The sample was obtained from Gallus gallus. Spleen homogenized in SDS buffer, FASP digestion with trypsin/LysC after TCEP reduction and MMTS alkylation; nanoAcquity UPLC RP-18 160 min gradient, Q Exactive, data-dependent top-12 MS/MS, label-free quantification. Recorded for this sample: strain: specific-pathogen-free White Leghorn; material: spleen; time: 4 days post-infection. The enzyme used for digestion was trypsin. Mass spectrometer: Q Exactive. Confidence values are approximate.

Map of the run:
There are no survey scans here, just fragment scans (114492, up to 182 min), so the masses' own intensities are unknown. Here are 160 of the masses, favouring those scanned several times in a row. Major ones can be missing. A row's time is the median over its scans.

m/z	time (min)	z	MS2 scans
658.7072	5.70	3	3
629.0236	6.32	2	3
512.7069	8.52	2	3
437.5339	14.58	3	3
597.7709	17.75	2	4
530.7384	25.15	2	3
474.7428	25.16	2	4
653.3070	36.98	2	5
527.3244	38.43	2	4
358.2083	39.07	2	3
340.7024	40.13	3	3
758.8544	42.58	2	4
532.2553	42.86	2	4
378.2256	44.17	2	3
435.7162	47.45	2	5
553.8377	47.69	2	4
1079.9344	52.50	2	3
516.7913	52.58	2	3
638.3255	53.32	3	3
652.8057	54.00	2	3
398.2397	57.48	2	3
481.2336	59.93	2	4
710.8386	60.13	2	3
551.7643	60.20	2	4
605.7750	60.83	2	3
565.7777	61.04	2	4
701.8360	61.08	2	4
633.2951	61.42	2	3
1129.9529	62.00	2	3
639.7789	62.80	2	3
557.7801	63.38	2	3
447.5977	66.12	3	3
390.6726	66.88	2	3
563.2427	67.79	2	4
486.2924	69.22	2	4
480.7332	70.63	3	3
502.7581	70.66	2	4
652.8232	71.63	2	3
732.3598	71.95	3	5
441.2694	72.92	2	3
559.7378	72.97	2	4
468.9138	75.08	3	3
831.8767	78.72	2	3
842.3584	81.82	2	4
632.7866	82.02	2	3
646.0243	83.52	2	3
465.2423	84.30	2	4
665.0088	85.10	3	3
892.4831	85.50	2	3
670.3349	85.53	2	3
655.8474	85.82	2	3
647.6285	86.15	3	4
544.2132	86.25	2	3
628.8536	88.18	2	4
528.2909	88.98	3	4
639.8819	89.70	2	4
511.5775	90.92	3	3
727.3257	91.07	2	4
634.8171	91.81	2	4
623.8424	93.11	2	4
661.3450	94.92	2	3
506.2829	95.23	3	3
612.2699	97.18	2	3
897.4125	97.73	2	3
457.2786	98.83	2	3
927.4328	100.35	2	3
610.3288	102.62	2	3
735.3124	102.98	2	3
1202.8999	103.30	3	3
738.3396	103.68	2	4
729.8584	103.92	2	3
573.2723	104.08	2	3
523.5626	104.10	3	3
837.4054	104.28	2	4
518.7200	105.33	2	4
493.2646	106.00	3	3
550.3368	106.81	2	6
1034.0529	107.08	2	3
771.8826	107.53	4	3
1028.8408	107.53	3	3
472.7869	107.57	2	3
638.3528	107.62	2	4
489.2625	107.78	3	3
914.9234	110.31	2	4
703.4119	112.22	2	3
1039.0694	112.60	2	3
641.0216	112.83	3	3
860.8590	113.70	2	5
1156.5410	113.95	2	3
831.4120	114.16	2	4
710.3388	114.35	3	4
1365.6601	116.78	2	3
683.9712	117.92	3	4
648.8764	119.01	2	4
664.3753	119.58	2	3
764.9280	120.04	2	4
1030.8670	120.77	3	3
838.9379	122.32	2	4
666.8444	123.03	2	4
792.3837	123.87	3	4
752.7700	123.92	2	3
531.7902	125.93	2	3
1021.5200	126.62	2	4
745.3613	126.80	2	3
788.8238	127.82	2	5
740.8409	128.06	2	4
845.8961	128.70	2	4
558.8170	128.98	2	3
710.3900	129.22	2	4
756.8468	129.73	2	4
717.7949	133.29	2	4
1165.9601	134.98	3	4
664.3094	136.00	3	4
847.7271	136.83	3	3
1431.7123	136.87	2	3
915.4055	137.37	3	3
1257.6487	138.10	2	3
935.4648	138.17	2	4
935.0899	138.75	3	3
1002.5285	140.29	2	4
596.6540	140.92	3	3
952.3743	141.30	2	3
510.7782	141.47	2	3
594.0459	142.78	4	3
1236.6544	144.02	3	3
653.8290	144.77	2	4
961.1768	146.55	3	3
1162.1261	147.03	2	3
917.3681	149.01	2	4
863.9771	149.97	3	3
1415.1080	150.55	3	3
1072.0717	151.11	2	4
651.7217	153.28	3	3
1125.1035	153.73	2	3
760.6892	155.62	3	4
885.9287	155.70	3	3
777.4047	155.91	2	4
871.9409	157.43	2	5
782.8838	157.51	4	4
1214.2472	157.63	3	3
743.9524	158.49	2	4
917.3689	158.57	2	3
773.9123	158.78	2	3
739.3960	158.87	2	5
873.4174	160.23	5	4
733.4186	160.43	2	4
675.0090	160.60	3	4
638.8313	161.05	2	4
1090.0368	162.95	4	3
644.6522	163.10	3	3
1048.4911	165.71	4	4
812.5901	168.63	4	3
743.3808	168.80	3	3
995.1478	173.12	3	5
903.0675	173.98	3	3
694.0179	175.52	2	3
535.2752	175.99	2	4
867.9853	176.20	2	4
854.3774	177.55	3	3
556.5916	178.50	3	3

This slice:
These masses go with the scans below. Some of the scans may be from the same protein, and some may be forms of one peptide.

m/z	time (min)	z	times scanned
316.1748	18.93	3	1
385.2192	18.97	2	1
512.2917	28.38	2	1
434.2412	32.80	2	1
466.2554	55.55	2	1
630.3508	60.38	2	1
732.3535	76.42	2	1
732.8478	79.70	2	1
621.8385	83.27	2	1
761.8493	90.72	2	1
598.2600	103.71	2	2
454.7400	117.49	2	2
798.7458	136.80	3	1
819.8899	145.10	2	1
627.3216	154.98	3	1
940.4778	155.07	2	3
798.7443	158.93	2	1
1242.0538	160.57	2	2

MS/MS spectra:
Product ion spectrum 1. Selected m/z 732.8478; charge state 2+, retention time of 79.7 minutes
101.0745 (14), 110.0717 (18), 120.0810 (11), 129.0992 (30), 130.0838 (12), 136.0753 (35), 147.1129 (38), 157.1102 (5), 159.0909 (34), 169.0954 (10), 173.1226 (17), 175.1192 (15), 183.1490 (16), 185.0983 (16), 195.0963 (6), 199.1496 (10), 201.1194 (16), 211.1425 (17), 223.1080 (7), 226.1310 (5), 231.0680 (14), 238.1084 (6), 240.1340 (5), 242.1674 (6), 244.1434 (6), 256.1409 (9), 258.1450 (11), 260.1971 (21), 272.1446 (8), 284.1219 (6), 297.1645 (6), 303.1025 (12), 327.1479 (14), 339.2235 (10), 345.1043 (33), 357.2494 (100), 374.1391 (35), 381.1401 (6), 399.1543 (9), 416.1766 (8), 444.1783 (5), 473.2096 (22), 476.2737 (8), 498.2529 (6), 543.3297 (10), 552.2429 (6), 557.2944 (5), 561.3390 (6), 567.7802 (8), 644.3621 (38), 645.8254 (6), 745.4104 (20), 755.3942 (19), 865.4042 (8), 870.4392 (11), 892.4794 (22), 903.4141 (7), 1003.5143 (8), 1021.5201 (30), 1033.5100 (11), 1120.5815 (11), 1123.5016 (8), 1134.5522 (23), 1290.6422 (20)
Possible sequences: {"DN[Deamidated]NVEFTPASIEK": 0.70, "DNN[Deamidated]VEFTPASIEK": 0.20}
From: Mesencephalic astrocyte derived neurotrophic factor (MANF, E1C9J2)
Identified fragments, assuming the first: 120.0810 imm F | 147.1129 y1 | 258.1450 y2-H2O | 345.1043 b3 | 476.2737 y4 | 498.2529 int. PASIE | 644.3621 y6 | 745.4104 y7 | 892.4794 y8 | 1003.5143 y9-H2O | 1021.5201 y9 | 1120.5815 y10

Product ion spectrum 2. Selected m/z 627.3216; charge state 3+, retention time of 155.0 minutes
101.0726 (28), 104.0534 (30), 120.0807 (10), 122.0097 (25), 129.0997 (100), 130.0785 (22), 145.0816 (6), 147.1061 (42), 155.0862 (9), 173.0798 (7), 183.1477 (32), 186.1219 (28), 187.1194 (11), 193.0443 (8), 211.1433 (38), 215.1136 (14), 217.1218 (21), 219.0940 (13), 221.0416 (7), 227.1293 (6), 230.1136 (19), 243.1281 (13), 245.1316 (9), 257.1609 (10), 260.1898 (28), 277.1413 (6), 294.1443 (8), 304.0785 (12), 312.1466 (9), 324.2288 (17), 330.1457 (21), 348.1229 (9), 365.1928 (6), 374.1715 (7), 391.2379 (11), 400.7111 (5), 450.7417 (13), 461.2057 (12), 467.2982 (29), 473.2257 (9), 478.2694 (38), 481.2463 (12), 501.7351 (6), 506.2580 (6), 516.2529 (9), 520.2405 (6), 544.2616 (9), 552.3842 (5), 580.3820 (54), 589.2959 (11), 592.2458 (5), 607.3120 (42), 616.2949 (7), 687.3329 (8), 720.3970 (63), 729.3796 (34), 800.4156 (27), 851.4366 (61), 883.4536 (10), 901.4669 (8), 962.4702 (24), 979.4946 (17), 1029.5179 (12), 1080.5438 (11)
Possible sequences: {"AGKPIIC[Methylthio]ATQMLESMIK": 0.99}
From: Pyruvate kinase PKM (PKM, P00548)
Identified fragments: 101.0726 a2 | 104.0534 imm M | 120.0807 b3-H2O 2+ | 183.1477 int. PI-CO | 186.1219 int. GK | 211.1433 int. PI | 221.0416 int. C[Methylthio]A | 230.1136 int. TQ | 245.1316 int. ML | 257.1609 b3 | 324.2288 int. PII | 348.1229 int. ESM | 365.1928 b7 2+ | 374.1715 int. MLE | 391.2379 y3 | 400.7111 b8 2+ | 461.2057 int. MLES | 467.2982 b5 | 473.2257 int. PIIC[Methylthio] | 478.2694 y4 | 481.2463 y8-H2O 2+ | 506.2580 b10-H2O 2+ | 544.2616 int. PIIC[Methylthio]A | 552.3842 a6 | 580.3820 b6 | 589.2959 y5-H2O | 607.3120 y5 | 720.3970 y6 | 729.3796 b7 | 800.4156 b8 | 851.4366 y7 | 883.4536 b9-H2O | 901.4669 b9 | 962.4702 y8-NH3 | 979.4946 y8 | 1029.5179 b10 | 1080.5438 y9

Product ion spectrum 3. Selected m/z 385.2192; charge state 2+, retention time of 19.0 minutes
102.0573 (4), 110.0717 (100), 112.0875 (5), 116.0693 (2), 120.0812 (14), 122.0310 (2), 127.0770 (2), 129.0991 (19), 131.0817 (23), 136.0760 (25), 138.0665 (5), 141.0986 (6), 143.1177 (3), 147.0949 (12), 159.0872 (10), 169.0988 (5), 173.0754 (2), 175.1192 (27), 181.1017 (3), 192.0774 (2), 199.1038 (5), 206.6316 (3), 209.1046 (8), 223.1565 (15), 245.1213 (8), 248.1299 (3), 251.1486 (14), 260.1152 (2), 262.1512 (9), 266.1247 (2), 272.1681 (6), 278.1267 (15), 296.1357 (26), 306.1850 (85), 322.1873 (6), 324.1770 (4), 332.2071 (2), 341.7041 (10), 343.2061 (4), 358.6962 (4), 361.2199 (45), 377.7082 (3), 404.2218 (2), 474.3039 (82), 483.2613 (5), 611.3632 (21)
Possible sequences: {"SAHLVSR": 0.99}
From: Pyruvate kinase PKM (PKM, P00548)
Identified fragments: 110.0717 imm H | 112.0875 imm R-NH3 | 131.0817 a2 | 175.1192 y1 | 209.1046 int. AH | 223.1565 int. HL-CO | 251.1486 int. HL | 262.1512 y2 | 278.1267 b3-H2O | 296.1357 b3 | 306.1850 y5 2+ | 322.1873 int. AHL | 341.7041 y6 2+ | 343.2061 y3-H2O | 361.2199 y3 | 474.3039 y4 | 611.3632 y5

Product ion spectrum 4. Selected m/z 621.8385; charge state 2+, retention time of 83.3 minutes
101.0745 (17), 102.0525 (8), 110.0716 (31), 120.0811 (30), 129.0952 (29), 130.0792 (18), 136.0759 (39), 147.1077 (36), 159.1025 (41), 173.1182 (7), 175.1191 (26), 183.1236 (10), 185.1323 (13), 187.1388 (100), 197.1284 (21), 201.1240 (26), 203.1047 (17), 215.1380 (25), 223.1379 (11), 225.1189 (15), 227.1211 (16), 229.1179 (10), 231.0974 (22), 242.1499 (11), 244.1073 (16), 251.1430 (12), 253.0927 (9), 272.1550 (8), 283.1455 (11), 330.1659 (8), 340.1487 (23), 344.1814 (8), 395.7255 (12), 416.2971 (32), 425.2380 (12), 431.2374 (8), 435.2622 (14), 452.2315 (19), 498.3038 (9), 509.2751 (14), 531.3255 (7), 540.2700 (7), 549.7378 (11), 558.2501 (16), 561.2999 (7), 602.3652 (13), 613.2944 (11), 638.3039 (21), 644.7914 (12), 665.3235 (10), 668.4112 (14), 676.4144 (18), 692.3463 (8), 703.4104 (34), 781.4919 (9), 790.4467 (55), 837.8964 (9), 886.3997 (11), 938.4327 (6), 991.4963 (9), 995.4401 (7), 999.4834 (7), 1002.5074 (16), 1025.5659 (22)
Possible sequences: {"[Gln->pyro-Glu]-QIDLSTADLRK": 0.99}
From: Mesencephalic astrocyte derived neurotrophic factor (MANF, E1C9J2)
Identified fragments: 197.1284 a2 | 225.1189 b2 | 340.1487 b3 | 395.7255 y7 2+ | 416.2971 y3 | 531.3255 y4 | 540.2700 b5 | 602.3652 y5 | 703.4104 y6 | 790.4467 y7
Further peaks fit a co-eluting peptide: TLDELGIHLTK (2+), giving 215.1380 b2 | 330.1659 b3 | 498.3038 y4 | 668.4112 y6 | 781.4919 y7 | 1025.5659 y9

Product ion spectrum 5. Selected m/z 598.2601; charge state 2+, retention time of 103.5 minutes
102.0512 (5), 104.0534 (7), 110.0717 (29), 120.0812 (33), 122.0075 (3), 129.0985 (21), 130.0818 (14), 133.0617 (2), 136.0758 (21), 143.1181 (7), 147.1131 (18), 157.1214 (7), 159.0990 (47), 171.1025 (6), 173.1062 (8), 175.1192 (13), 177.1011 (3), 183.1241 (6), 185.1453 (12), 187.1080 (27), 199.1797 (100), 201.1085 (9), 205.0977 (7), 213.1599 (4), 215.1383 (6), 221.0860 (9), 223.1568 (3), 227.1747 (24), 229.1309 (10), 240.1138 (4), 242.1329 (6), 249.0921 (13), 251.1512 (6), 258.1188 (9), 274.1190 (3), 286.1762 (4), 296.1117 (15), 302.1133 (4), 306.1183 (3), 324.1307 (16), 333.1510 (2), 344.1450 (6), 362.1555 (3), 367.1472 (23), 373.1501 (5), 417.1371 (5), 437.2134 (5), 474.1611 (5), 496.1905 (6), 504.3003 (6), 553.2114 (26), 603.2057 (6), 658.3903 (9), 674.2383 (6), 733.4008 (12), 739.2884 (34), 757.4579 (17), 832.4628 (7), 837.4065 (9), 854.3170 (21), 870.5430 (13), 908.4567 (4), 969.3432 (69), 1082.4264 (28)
Possible sequences: {"ILDDWGEAC[Methylthio]K": 0.99}
From: Mesencephalic astrocyte derived neurotrophic factor (MANF, E1C9J2)
Identified fragments: 147.1131 y1 | 199.1797 a2 | 227.1747 b2 | 274.1190 int. DW-CO | 296.1117 y2 | 302.1133 int. DW | 344.1450 int. LDD | 367.1472 y3 | 373.1501 int. WGE | 417.1371 int. DDW | 474.1611 int. DDWG | 496.1905 y4 | 553.2114 y5 | 739.2884 y6 | 854.3170 y7 | 969.3432 y8 | 1082.4264 y9

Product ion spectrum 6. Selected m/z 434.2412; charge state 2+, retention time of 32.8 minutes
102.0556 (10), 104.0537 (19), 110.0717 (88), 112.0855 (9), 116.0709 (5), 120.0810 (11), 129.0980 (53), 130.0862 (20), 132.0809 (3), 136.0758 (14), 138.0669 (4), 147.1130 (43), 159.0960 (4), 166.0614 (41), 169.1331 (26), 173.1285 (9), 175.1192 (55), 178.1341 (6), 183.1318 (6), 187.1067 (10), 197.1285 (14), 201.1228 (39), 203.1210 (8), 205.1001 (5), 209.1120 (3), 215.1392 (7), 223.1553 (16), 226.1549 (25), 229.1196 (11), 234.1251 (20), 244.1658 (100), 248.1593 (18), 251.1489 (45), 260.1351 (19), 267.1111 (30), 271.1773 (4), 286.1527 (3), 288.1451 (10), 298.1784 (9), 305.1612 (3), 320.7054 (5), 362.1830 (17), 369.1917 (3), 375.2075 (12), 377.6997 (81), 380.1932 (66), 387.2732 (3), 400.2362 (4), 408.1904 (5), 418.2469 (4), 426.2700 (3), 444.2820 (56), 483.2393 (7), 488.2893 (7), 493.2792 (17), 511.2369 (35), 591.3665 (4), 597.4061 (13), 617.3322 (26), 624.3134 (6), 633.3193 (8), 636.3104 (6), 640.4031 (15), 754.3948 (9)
Possible sequences: {"IHELMPK": 0.99}
From: Mesencephalic astrocyte derived neurotrophic factor (MANF, E1C9J2)
Identified fragments: 102.0556 imm E | 104.0537 imm M | 110.0717 imm H | 130.0862 y1-NH3 | 147.1130 y1 | 223.1553 a2 | 226.1549 y2-H2O | 244.1658 y2 | 251.1489 b2 | 267.1111 int. HE | 362.1830 b3-H2O | 369.1917 y6-NH3 2+ | 375.2075 y3 | 377.6997 y6 2+ | 380.1932 b3 | 488.2893 y4 | 493.2792 b4 | 511.2369 int. HELM | 617.3322 y5 | 624.3134 b5 | 754.3948 y6

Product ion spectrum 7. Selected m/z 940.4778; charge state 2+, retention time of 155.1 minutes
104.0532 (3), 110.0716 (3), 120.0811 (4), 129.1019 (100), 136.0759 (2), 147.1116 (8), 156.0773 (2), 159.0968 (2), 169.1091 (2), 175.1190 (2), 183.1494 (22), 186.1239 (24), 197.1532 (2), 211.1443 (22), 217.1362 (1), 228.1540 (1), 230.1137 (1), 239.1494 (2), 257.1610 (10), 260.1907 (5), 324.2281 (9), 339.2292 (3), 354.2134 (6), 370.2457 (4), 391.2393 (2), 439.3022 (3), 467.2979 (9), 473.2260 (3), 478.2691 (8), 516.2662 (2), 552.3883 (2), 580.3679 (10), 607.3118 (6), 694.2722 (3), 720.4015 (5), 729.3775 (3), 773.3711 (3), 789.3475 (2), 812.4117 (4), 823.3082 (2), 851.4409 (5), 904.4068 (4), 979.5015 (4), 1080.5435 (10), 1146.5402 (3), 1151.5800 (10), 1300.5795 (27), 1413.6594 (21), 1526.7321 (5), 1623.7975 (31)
Same neutral mass as scan 2, in a different charge state and at about the same time. Recurring here: that scan's b7, y3, y4, y5, y6, y7, y8 and y9.
Possible sequences: {"AGKPIIC[Methylthio]ATQMLESMIK": 0.99}
From: Pyruvate kinase PKM (PKM, P00548)
Identified fragments: 104.0532 imm M | 129.1019 y1-H2O | 147.1116 y1 | 183.1494 int. PI-CO | 186.1239 int. GK | 211.1443 int. PI | 230.1137 int. TQ | 239.1494 b3-H2O | 257.1610 b3 | 324.2281 int. PII | 354.2134 b4 | 391.2393 y3 | 439.3022 a5 | 467.2979 b5 | 473.2260 int. PIIC[Methylthio] | 478.2691 y4 | 607.3118 y5 | 720.4015 y6 | 729.3775 b7 | 812.4117 y14 2+ | 851.4409 y7 | 979.5015 y8 | 1080.5435 y9 | 1151.5800 y10 | 1300.5795 y11 | 1413.6594 y12 | 1526.7321 y13 | 1623.7975 y14

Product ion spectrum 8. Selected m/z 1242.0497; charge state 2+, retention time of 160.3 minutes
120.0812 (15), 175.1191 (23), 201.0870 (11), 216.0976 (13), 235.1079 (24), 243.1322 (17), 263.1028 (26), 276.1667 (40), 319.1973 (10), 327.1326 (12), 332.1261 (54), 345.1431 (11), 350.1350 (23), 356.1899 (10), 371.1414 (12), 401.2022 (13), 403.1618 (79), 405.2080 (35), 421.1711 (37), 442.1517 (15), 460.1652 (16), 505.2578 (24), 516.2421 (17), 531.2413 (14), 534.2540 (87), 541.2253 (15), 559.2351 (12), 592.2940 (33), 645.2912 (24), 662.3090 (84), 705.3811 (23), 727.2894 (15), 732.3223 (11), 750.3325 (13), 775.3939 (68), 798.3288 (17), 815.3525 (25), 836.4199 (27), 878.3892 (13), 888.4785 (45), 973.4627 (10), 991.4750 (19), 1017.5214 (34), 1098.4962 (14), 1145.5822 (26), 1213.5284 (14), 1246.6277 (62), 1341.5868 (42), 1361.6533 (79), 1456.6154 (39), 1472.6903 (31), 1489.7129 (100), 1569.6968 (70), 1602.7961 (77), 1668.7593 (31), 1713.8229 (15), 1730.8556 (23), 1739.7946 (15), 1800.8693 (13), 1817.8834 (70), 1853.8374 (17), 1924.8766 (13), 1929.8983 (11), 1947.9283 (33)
Possible sequences: {"AEGSDVANAVLDGADC[Methylthio]IMLSGETAK": 0.90}
From: Pyruvate kinase PKM (PKM, P00548)
Identified fragments: 201.0870 b2 | 319.1973 y3 | 327.1326 b4-H2O | 345.1431 b4 | 356.1899 int. VANA | 442.1517 b5-H2O | 460.1652 b5 | 505.2578 y5 | 531.2413 a6 | 541.2253 b6-H2O | 559.2351 b6 | 592.2940 y6 | 705.3811 y7 | 727.2894 b8-NH3 | 798.3288 b9-NH3 | 815.3525 b9 | 836.4199 y8 | 1098.4962 y10 | 1213.5284 y11 | 1341.5868 y13 | 1456.6154 y14 | 1569.6968 y15 | 1668.7593 y16 | 1739.7946 y17 | 1853.8374 y18 | 1924.8766 y19
Further peaks fit a co-eluting peptide: DFSALESQLQDTQELLQEETR (2+), giving 175.1191 y1 | 263.1028 b2 | 276.1667 y2 | 350.1350 b3 | 405.2080 y3 | 421.1711 b4 | 534.2540 b5 | 662.3090 y5 | 750.3325 b7 | 775.3939 y6 | 878.3892 b8 | 888.4785 y7 | 991.4750 b9 | 1017.5214 y8 | 1145.5822 y9 | 1246.6277 y10 | 1361.6533 y11 | 1489.7129 y12 | 1602.7961 y13 | 1730.8556 y14 | 1817.8834 y15

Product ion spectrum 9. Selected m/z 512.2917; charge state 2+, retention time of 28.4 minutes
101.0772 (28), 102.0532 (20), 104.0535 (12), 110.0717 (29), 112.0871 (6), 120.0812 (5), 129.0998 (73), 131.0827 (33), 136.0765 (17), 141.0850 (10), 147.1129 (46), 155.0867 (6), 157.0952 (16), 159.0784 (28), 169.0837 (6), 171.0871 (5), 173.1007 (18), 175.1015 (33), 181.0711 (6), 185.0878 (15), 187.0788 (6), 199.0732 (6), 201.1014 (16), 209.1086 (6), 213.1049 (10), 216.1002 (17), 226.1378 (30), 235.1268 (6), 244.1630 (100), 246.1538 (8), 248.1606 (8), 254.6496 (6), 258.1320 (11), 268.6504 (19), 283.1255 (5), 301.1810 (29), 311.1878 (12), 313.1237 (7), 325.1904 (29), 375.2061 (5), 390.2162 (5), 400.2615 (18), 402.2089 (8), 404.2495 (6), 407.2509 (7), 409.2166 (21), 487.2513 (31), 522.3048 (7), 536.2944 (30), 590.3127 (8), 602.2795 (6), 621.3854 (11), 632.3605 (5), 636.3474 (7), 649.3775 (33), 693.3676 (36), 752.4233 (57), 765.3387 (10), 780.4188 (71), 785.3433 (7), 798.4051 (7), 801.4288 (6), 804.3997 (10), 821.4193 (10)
Compared with scan 6, this peptide measures about 156.10 Da heavier. Recurring here: that scan's y1, y2 and y3. Moved by the same mass: that scan's b2 to 407.2509 (b3 here), b3 to 536.2944 (b4 here), b4 to 649.3775 (b5 here), b5 to 780.4188 (b6 here).
Possible sequences: {"RIHELMPK": 0.70}
From: Mesencephalic astrocyte derived neurotrophic factor (MANF, E1C9J2), if the peptide is right
Identified fragments: 104.0535 imm M | 110.0717 imm H | 112.0871 imm R-NH3 | 147.1129 y1 | 244.1630 y2 | 268.6504 b4 2+ | 325.1904 b5 2+ | 375.2061 y3 | 407.2509 b3 | 536.2944 b4 | 621.3854 a5 | 649.3775 b5 | 752.4233 a6 | 780.4188 b6

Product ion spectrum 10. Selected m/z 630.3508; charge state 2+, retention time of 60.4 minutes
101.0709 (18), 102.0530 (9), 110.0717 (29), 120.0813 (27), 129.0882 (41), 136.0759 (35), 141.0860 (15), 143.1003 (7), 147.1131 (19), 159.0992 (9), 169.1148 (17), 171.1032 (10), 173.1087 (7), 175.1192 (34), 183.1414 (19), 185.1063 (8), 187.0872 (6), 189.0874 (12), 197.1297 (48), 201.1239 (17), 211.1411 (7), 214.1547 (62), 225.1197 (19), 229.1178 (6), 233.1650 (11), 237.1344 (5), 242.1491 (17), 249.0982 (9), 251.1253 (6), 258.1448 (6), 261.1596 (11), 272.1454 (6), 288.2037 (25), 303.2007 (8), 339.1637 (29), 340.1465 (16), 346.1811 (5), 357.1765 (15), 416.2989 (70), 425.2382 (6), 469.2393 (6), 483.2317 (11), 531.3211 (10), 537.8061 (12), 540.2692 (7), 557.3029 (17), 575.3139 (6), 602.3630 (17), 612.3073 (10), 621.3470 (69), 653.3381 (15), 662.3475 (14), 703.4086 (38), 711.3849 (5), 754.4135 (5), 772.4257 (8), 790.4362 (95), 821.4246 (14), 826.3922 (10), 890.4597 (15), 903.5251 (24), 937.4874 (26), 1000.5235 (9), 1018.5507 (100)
Relative to scan 4, this peptide measures about 17.02 Da heavier. The peaks in common include that scan's y3, y4, y5, y6 and y7. Moved by the same mass: that scan's b2 to 242.1491, b3 to 357.1765, b5 to 557.3029.
Possible sequences: {"QIDLSTADLRK": 0.99}
From: Mesencephalic astrocyte derived neurotrophic factor (MANF, E1C9J2)
Identified fragments: 101.0709 a1 | 147.1131 y1 | 189.0874 int. ST | 201.1239 int. LS | 214.1547 a2 | 225.1197 b2-NH3 | 229.1178 int. ID | 242.1491 b2 | 339.1637 b3-H2O | 340.1465 b3-NH3 | 357.1765 b3 | 416.2989 y3 | 531.3211 y4 | 540.2692 b5-NH3 | 557.3029 b5 | 602.3630 y5 | 621.3470 prec-H2O 2+ | 703.4086 y6 | 772.4257 y7-H2O | 790.4362 y7 | 826.3922 b8-H2O | 903.5251 y8 | 1000.5235 y9-H2O | 1018.5507 y9

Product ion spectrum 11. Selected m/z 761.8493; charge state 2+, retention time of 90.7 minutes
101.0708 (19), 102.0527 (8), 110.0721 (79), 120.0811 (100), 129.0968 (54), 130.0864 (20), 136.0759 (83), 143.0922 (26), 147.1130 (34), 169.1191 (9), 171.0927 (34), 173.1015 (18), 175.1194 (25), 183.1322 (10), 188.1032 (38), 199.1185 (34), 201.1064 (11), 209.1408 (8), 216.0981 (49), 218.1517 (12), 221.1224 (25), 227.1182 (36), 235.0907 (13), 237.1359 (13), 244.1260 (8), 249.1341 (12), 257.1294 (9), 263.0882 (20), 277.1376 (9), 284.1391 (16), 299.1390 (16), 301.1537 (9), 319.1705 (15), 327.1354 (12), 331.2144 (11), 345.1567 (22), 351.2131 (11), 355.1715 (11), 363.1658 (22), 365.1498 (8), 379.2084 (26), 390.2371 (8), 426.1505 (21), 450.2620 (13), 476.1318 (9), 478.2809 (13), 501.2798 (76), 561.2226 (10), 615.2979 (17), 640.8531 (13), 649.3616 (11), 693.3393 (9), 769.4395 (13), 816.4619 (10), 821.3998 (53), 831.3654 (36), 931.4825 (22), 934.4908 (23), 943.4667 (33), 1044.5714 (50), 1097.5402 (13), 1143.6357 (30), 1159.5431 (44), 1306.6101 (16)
Possible sequences: {"LC[Methylthio]YYIGATSDAATK": 0.99}
From: Mesencephalic astrocyte derived neurotrophic factor (MANF, E1C9J2)
Identified fragments: 130.0864 y1-NH3 | 136.0759 imm Y | 147.1130 y1 | 235.0907 a2 | 263.0882 b2 | 390.2371 y4 | 426.1505 b3 | 693.3393 y7 | 821.3998 y9 | 934.4908 y10 | 1097.5402 y11
Further peaks fit a co-eluting peptide: AAVHVLDVAELSAAR (2+), giving 175.1194 y1 | 379.2084 b4 | 478.2809 b5 | 816.4619 y8 | 931.4825 y9 | 1044.5714 y10 | 1143.6357 y11

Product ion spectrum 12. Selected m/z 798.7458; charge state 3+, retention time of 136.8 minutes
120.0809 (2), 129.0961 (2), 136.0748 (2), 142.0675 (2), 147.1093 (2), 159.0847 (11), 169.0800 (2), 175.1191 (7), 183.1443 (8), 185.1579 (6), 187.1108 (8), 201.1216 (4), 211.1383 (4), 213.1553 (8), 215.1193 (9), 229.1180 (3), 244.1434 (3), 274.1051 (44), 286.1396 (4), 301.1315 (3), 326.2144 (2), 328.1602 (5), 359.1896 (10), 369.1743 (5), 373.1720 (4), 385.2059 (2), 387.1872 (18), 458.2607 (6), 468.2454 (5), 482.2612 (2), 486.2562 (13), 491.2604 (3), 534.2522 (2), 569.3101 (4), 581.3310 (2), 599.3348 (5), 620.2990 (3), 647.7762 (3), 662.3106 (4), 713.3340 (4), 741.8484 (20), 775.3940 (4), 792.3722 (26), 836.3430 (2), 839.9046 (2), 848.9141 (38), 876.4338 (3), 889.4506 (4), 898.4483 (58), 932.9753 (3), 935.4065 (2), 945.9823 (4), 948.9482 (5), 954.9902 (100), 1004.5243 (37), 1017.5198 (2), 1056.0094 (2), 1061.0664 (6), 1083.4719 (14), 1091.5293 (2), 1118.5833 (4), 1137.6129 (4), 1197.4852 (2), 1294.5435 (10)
Possible sequences: {"TGDLVIVLTGWRPGSGYTNTMR": 0.99}
From: Pyruvate kinase PKM (PKM, P00548)
Identified fragments: 136.0748 imm Y | 175.1191 y1 | 201.1216 int. DL-CO | 229.1180 int. DL | 274.1051 b3 | 286.1396 int. GDL | 359.1896 a4 | 369.1743 b4-H2O | 385.2059 int. GDLV | 387.1872 b4 | 458.2607 a5 | 468.2454 b5-H2O | 486.2562 b5 | 581.3310 b6-H2O | 599.3348 b6 | 620.2990 y11 2+ | 713.3340 y12 2+ | 741.8484 y13 2+ | 792.3722 y14 2+ | 839.9046 y15-H2O 2+ | 848.9141 y15 2+ | 889.4506 y16-H2O 2+ | 898.4483 y16 2+ | 945.9823 y17-H2O 2+ | 954.9902 y17 2+ | 1004.5243 y18 2+ | 1061.0664 y19 2+ | 1118.5833 y20 2+

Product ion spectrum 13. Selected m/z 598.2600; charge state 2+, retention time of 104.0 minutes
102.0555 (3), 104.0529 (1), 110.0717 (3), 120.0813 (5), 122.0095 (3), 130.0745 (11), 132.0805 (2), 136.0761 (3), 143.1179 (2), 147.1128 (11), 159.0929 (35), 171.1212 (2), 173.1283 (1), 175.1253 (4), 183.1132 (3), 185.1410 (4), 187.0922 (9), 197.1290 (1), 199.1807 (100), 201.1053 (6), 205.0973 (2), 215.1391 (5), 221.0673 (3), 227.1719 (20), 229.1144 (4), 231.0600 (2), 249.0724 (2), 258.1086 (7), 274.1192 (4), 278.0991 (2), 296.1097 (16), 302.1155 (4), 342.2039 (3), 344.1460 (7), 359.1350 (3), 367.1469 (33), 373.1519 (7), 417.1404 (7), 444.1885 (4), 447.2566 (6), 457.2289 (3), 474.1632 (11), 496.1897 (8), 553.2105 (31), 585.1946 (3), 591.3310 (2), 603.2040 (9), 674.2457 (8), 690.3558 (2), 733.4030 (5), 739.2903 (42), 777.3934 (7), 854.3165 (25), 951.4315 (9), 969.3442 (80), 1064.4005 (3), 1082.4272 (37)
The same precursor as scan 5. Shared peaks include scan 5's y2, y3, y4, y5, y6, y7, y8 and y9.
Possible sequences: {"ILDDWGEAC[Methylthio]K": 0.99}
From: Mesencephalic astrocyte derived neurotrophic factor (MANF, E1C9J2)
Identified fragments: 102.0555 imm E | 147.1128 y1 | 159.0929 imm W | 199.1807 a2 | 231.0600 int. DD | 258.1086 int. GEA | 274.1192 int. DW-CO | 278.0991 y2-H2O | 296.1097 y2 | 302.1155 int. DW | 342.2039 b3 | 344.1460 int. LDD | 359.1350 int. DWG | 367.1469 y3 | 373.1519 int. WGE | 417.1404 int. DDW | 444.1885 int. WGEA | 457.2289 b4 | 474.1632 int. DDWG | 496.1897 y4 | 553.2105 y5 | 739.2903 y6 | 854.3165 y7 | 969.3442 y8 | 1082.4272 y9

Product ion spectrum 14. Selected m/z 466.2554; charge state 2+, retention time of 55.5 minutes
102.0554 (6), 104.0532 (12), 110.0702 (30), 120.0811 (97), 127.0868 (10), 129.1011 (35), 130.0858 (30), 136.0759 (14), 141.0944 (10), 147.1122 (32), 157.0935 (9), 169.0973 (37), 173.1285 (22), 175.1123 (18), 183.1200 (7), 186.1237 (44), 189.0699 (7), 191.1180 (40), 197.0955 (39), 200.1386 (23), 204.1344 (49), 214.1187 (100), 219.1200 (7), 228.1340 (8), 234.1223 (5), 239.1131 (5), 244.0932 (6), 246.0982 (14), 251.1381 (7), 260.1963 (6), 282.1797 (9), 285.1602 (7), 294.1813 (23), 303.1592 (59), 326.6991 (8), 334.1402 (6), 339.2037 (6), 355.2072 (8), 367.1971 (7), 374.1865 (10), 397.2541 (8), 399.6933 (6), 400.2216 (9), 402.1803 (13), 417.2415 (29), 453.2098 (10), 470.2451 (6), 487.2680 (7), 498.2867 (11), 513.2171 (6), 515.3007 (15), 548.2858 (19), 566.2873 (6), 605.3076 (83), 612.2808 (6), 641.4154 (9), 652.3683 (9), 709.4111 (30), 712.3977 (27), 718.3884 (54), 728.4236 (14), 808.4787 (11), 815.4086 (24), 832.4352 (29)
Possible sequences: {"VNLGMNVGK": 0.99}
From: Pyruvate kinase PKM (PKM, P00548)
Identified fragments: 104.0532 imm M | 129.1011 y1-H2O | 130.0858 y1-NH3 | 147.1122 y1 | 186.1237 a2 | 189.0699 int. GM | 200.1386 int. NL-CO | 204.1344 y2 | 214.1187 b2 | 228.1340 int. NL | 303.1592 y6 2+ | 367.1971 b4-NH3 | 400.2216 y4-NH3 | 402.1803 int. GMNV | 417.2415 y4 | 548.2858 y5 | 605.3076 y6 | 612.2808 b6-NH3 | 718.3884 y7 | 815.4086 y8-NH3 | 832.4352 y8

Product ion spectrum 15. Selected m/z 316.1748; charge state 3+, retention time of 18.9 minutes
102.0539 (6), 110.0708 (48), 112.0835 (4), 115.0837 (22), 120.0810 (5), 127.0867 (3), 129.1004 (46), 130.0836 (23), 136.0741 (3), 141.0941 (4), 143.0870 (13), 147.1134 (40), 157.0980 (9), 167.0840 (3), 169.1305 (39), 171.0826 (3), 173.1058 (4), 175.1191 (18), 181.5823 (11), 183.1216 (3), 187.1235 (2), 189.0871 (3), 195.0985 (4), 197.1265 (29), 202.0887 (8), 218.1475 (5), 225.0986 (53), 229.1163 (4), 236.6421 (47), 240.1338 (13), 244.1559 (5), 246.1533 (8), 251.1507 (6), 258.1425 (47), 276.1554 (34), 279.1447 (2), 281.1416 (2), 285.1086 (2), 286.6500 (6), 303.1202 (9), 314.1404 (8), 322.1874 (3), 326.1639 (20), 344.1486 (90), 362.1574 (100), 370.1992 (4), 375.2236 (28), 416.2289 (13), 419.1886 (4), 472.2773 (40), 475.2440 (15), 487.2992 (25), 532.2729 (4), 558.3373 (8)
Possible sequences: {"SHHIPVEK": 0.99}
From: Mesencephalic astrocyte derived neurotrophic factor (MANF, E1C9J2)
Identified fragments: 102.0539 imm E | 110.0708 imm H | 147.1134 y1 | 181.5823 b3 2+ | 197.1265 int. PV | 225.0986 b2 | 229.1163 b4-H2O 2+ | 236.6421 y4 2+ | 251.1507 int. HI | 258.1425 y2-H2O | 276.1554 y2 | 286.6500 b5 2+ | 344.1486 b3-H2O | 362.1574 b3 | 375.2236 y3 | 472.2773 y4 | 475.2440 b4

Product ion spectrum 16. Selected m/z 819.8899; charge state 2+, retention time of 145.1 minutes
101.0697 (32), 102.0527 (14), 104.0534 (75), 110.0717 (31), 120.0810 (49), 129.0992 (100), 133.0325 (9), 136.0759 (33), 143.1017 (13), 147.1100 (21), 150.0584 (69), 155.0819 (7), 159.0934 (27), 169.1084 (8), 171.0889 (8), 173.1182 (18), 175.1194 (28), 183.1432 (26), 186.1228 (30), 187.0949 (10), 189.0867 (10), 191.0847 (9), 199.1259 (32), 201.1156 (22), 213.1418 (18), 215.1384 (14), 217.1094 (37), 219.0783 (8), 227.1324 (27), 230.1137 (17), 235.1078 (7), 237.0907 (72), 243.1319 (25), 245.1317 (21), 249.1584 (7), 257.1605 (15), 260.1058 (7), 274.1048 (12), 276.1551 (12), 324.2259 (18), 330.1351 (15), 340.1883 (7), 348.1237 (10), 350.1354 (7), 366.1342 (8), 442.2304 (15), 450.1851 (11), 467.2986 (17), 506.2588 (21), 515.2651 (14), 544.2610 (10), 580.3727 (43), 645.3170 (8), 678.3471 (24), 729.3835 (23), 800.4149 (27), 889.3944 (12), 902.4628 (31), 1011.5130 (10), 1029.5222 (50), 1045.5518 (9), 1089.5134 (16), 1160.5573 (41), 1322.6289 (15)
Compared with scan 7, the neutral mass is about 241.18 Da lighter. Recurring here: scan 7's b3, b5 and b7. Shifted by that mass: scan 7's y3 to 150.0584 (y1 here), y4 to 237.0907 (y2 here), y5 to 366.1342 (y3 here).
Possible sequences: {"AGKPIIC[Methylthio]ATQMLESM": 0.99}
From: Pyruvate kinase PKM (PKM, P00548)
Identified fragments: 101.0697 a2 | 104.0534 imm M | 150.0584 y1 | 219.0783 y2-H2O | 237.0907 y2 | 257.1605 b3 | 324.2259 int. PII | 348.1237 y3-H2O | 366.1342 y3 | 442.2304 b9-H2O 2+ | 467.2986 b5 | 506.2588 b10-H2O 2+ | 515.2651 b10 2+ | 544.2610 int. PIIC[Methylthio]A | 729.3835 b7 | 800.4149 b8 | 1011.5130 b10-H2O | 1029.5222 b10 | 1160.5573 b11

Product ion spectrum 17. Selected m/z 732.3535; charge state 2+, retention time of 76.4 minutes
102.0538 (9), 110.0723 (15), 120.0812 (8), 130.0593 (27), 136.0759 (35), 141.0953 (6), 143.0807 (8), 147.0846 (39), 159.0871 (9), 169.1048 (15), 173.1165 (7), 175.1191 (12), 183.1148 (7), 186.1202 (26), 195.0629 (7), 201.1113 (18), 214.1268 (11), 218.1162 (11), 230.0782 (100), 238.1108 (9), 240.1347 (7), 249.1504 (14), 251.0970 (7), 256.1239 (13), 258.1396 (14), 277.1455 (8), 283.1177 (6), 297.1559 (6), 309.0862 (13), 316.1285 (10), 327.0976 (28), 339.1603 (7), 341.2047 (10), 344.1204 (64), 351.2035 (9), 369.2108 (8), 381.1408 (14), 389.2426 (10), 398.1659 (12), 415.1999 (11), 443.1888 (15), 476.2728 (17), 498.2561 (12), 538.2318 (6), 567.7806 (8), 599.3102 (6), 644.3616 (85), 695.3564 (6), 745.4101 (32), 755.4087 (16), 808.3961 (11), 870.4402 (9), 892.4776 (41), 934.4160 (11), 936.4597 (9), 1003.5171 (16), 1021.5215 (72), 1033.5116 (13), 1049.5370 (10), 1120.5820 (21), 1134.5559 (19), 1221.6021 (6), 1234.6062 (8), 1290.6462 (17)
Possible sequences: {"DNNVEFTPASIEK": 0.99}
From: Mesencephalic astrocyte derived neurotrophic factor (MANF, E1C9J2)
Identified fragments: 102.0538 imm E | 120.0812 imm F | 230.0782 b2 | 316.1285 a3 | 327.0976 b3-NH3 | 344.1204 b3 | 369.2108 int. PASI | 389.2426 y3 | 443.1888 b4 | 476.2728 y4 | 498.2561 int. PASIE | 644.3616 y6 | 745.4101 y7 | 892.4776 y8 | 1003.5171 y9-H2O | 1021.5215 y9 | 1120.5820 y10

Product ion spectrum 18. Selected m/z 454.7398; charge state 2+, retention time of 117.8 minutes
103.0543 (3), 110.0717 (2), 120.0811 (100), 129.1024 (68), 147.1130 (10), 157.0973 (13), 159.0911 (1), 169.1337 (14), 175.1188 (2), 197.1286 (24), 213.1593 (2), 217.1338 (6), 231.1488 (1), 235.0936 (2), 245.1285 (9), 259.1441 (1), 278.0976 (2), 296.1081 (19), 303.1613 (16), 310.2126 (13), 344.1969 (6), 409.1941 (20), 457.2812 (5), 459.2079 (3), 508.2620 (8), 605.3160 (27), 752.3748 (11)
Possible sequences: {"GVFPVLC[Methylthio]K": 0.99}
From: Pyruvate kinase PKM (PKM, P00548)
Identified fragments: 120.0811 imm F | 129.1024 a2 | 147.1130 y1 | 157.0973 b2 | 169.1337 int. PV-CO | 197.1286 int. PV | 213.1593 int. VL | 217.1338 int. FP-CO | 245.1285 int. FP | 278.0976 y2-H2O | 296.1081 y2 | 303.1613 y5 2+ | 310.2126 int. PVL | 344.1969 int. VFP | 409.1941 y3 | 457.2812 int. FPVL | 459.2079 int. PVLC[Methylthio] | 508.2620 y4 | 605.3160 y5

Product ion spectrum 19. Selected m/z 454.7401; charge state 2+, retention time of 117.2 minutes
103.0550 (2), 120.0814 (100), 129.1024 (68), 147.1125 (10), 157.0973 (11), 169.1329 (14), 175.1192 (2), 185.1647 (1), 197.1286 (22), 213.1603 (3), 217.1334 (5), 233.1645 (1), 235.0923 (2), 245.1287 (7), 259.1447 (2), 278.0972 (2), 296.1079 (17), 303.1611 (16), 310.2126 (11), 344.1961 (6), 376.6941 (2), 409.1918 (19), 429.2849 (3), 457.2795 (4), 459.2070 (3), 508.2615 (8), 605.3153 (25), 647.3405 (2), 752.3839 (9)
Same precursor as scan 18. The peaks in common include that scan's b2, y1, y2, y3, y4, y5 and y5 2+.
Possible sequences: {"GVFPVLC[Methylthio]K": 0.99}
From: Pyruvate kinase PKM (PKM, P00548)
Identified fragments: 120.0814 imm F | 129.1024 a2 | 147.1125 y1 | 157.0973 b2 | 169.1329 int. PV-CO | 185.1647 int. VL-CO | 197.1286 int. PV | 213.1603 int. VL | 217.1334 int. FP-CO | 245.1287 int. FP | 278.0972 y2-H2O | 296.1079 y2 | 303.1611 y5 2+ | 310.2126 int. PVL | 344.1961 int. VFP | 376.6941 y6 2+ | 409.1918 y3 | 457.2795 int. FPVL | 459.2070 int. PVLC[Methylthio] | 508.2615 y4 | 605.3153 y5 | 752.3839 y6

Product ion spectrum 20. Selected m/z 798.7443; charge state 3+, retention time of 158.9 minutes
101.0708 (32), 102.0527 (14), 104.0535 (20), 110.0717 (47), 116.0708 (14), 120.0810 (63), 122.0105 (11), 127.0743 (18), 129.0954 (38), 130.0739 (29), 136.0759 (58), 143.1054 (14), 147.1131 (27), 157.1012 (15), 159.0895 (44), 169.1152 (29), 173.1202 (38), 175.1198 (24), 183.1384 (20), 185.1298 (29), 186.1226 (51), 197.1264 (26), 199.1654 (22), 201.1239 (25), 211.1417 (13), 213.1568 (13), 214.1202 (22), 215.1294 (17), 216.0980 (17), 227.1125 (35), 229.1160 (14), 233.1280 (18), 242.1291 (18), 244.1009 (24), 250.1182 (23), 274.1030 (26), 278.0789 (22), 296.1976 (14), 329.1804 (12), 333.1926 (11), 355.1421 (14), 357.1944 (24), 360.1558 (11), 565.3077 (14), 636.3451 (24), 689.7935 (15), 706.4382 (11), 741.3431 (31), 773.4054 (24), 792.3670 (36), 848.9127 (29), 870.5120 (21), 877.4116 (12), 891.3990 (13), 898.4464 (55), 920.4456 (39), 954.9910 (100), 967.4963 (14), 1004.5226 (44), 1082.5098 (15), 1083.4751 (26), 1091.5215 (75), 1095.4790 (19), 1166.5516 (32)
The same precursor as scan 12, but 22 min later. Shared peaks include that scan's b3, y1, y14 2+, y15 2+, y16 2+, y17 2+ and y18 2+.
Possible sequences: {"TGDLVIVLTGWRPGSGYTNTMR": 0.90}
From: Pyruvate kinase PKM (PKM, P00548)
Identified fragments: 104.0535 imm M | 136.0759 imm Y | 159.0895 imm W | 175.1198 y1 | 274.1030 b3 | 792.3670 y14 2+ | 848.9127 y15 2+ | 898.4464 y16 2+ | 954.9910 y17 2+ | 1004.5226 y18 2+ | 1083.4751 y10

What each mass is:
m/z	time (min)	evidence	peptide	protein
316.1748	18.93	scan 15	SHHIPVEK	MANF
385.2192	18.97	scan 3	SAHLVSR	PKM
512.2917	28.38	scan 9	RIHELMPK (uncertain)	MANF, if the peptide is right
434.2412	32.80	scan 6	IHELMPK	MANF
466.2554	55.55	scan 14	VNLGMNVGK	PKM
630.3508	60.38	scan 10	QIDLSTADLRK	MANF
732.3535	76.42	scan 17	DNNVEFTPASIEK	MANF
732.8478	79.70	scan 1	DN[Deamidated]NVEFTPASIEK (uncertain)	MANF
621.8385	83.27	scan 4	[Gln->pyro-Glu]-QIDLSTADLRK	MANF
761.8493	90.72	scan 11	LC[Methylthio]YYIGATSDAATK	MANF
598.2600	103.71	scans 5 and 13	ILDDWGEAC[Methylthio]K	MANF
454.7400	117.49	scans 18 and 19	GVFPVLC[Methylthio]K	PKM
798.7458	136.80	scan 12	TGDLVIVLTGWRPGSGYTNTMR	PKM
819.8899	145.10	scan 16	AGKPIIC[Methylthio]ATQMLESM	PKM
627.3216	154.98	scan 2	AGKPIIC[Methylthio]ATQMLESMIK	PKM
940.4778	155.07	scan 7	AGKPIIC[Methylthio]ATQMLESMIK	PKM
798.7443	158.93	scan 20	TGDLVIVLTGWRPGSGYTNTMR	PKM
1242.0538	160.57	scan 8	AEGSDVANAVLDGADC[Methylthio]IMLSGETAK	PKM

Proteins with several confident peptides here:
- Scans 1, 4, 5, 6, 10, 11, 13, 15 and 17: 6 peptides of Mesencephalic astrocyte derived neurotrophic factor (MANF, E1C9J2). These scans cover residues 44-56, 72-85, 95-102, 122-132, 141-150 and 162-168 of its 180 residues. Scan 9 may belong here too.
- Scans 2, 3, 7, 8, 12, 14, 16, 18, 19 and 20: 7 peptides of Pyruvate kinase PKM (PKM, P00548). These scans cover residues 319-335, 342-366, 436-442, 467-474, 489-497 and 504-525 of its 530 residues.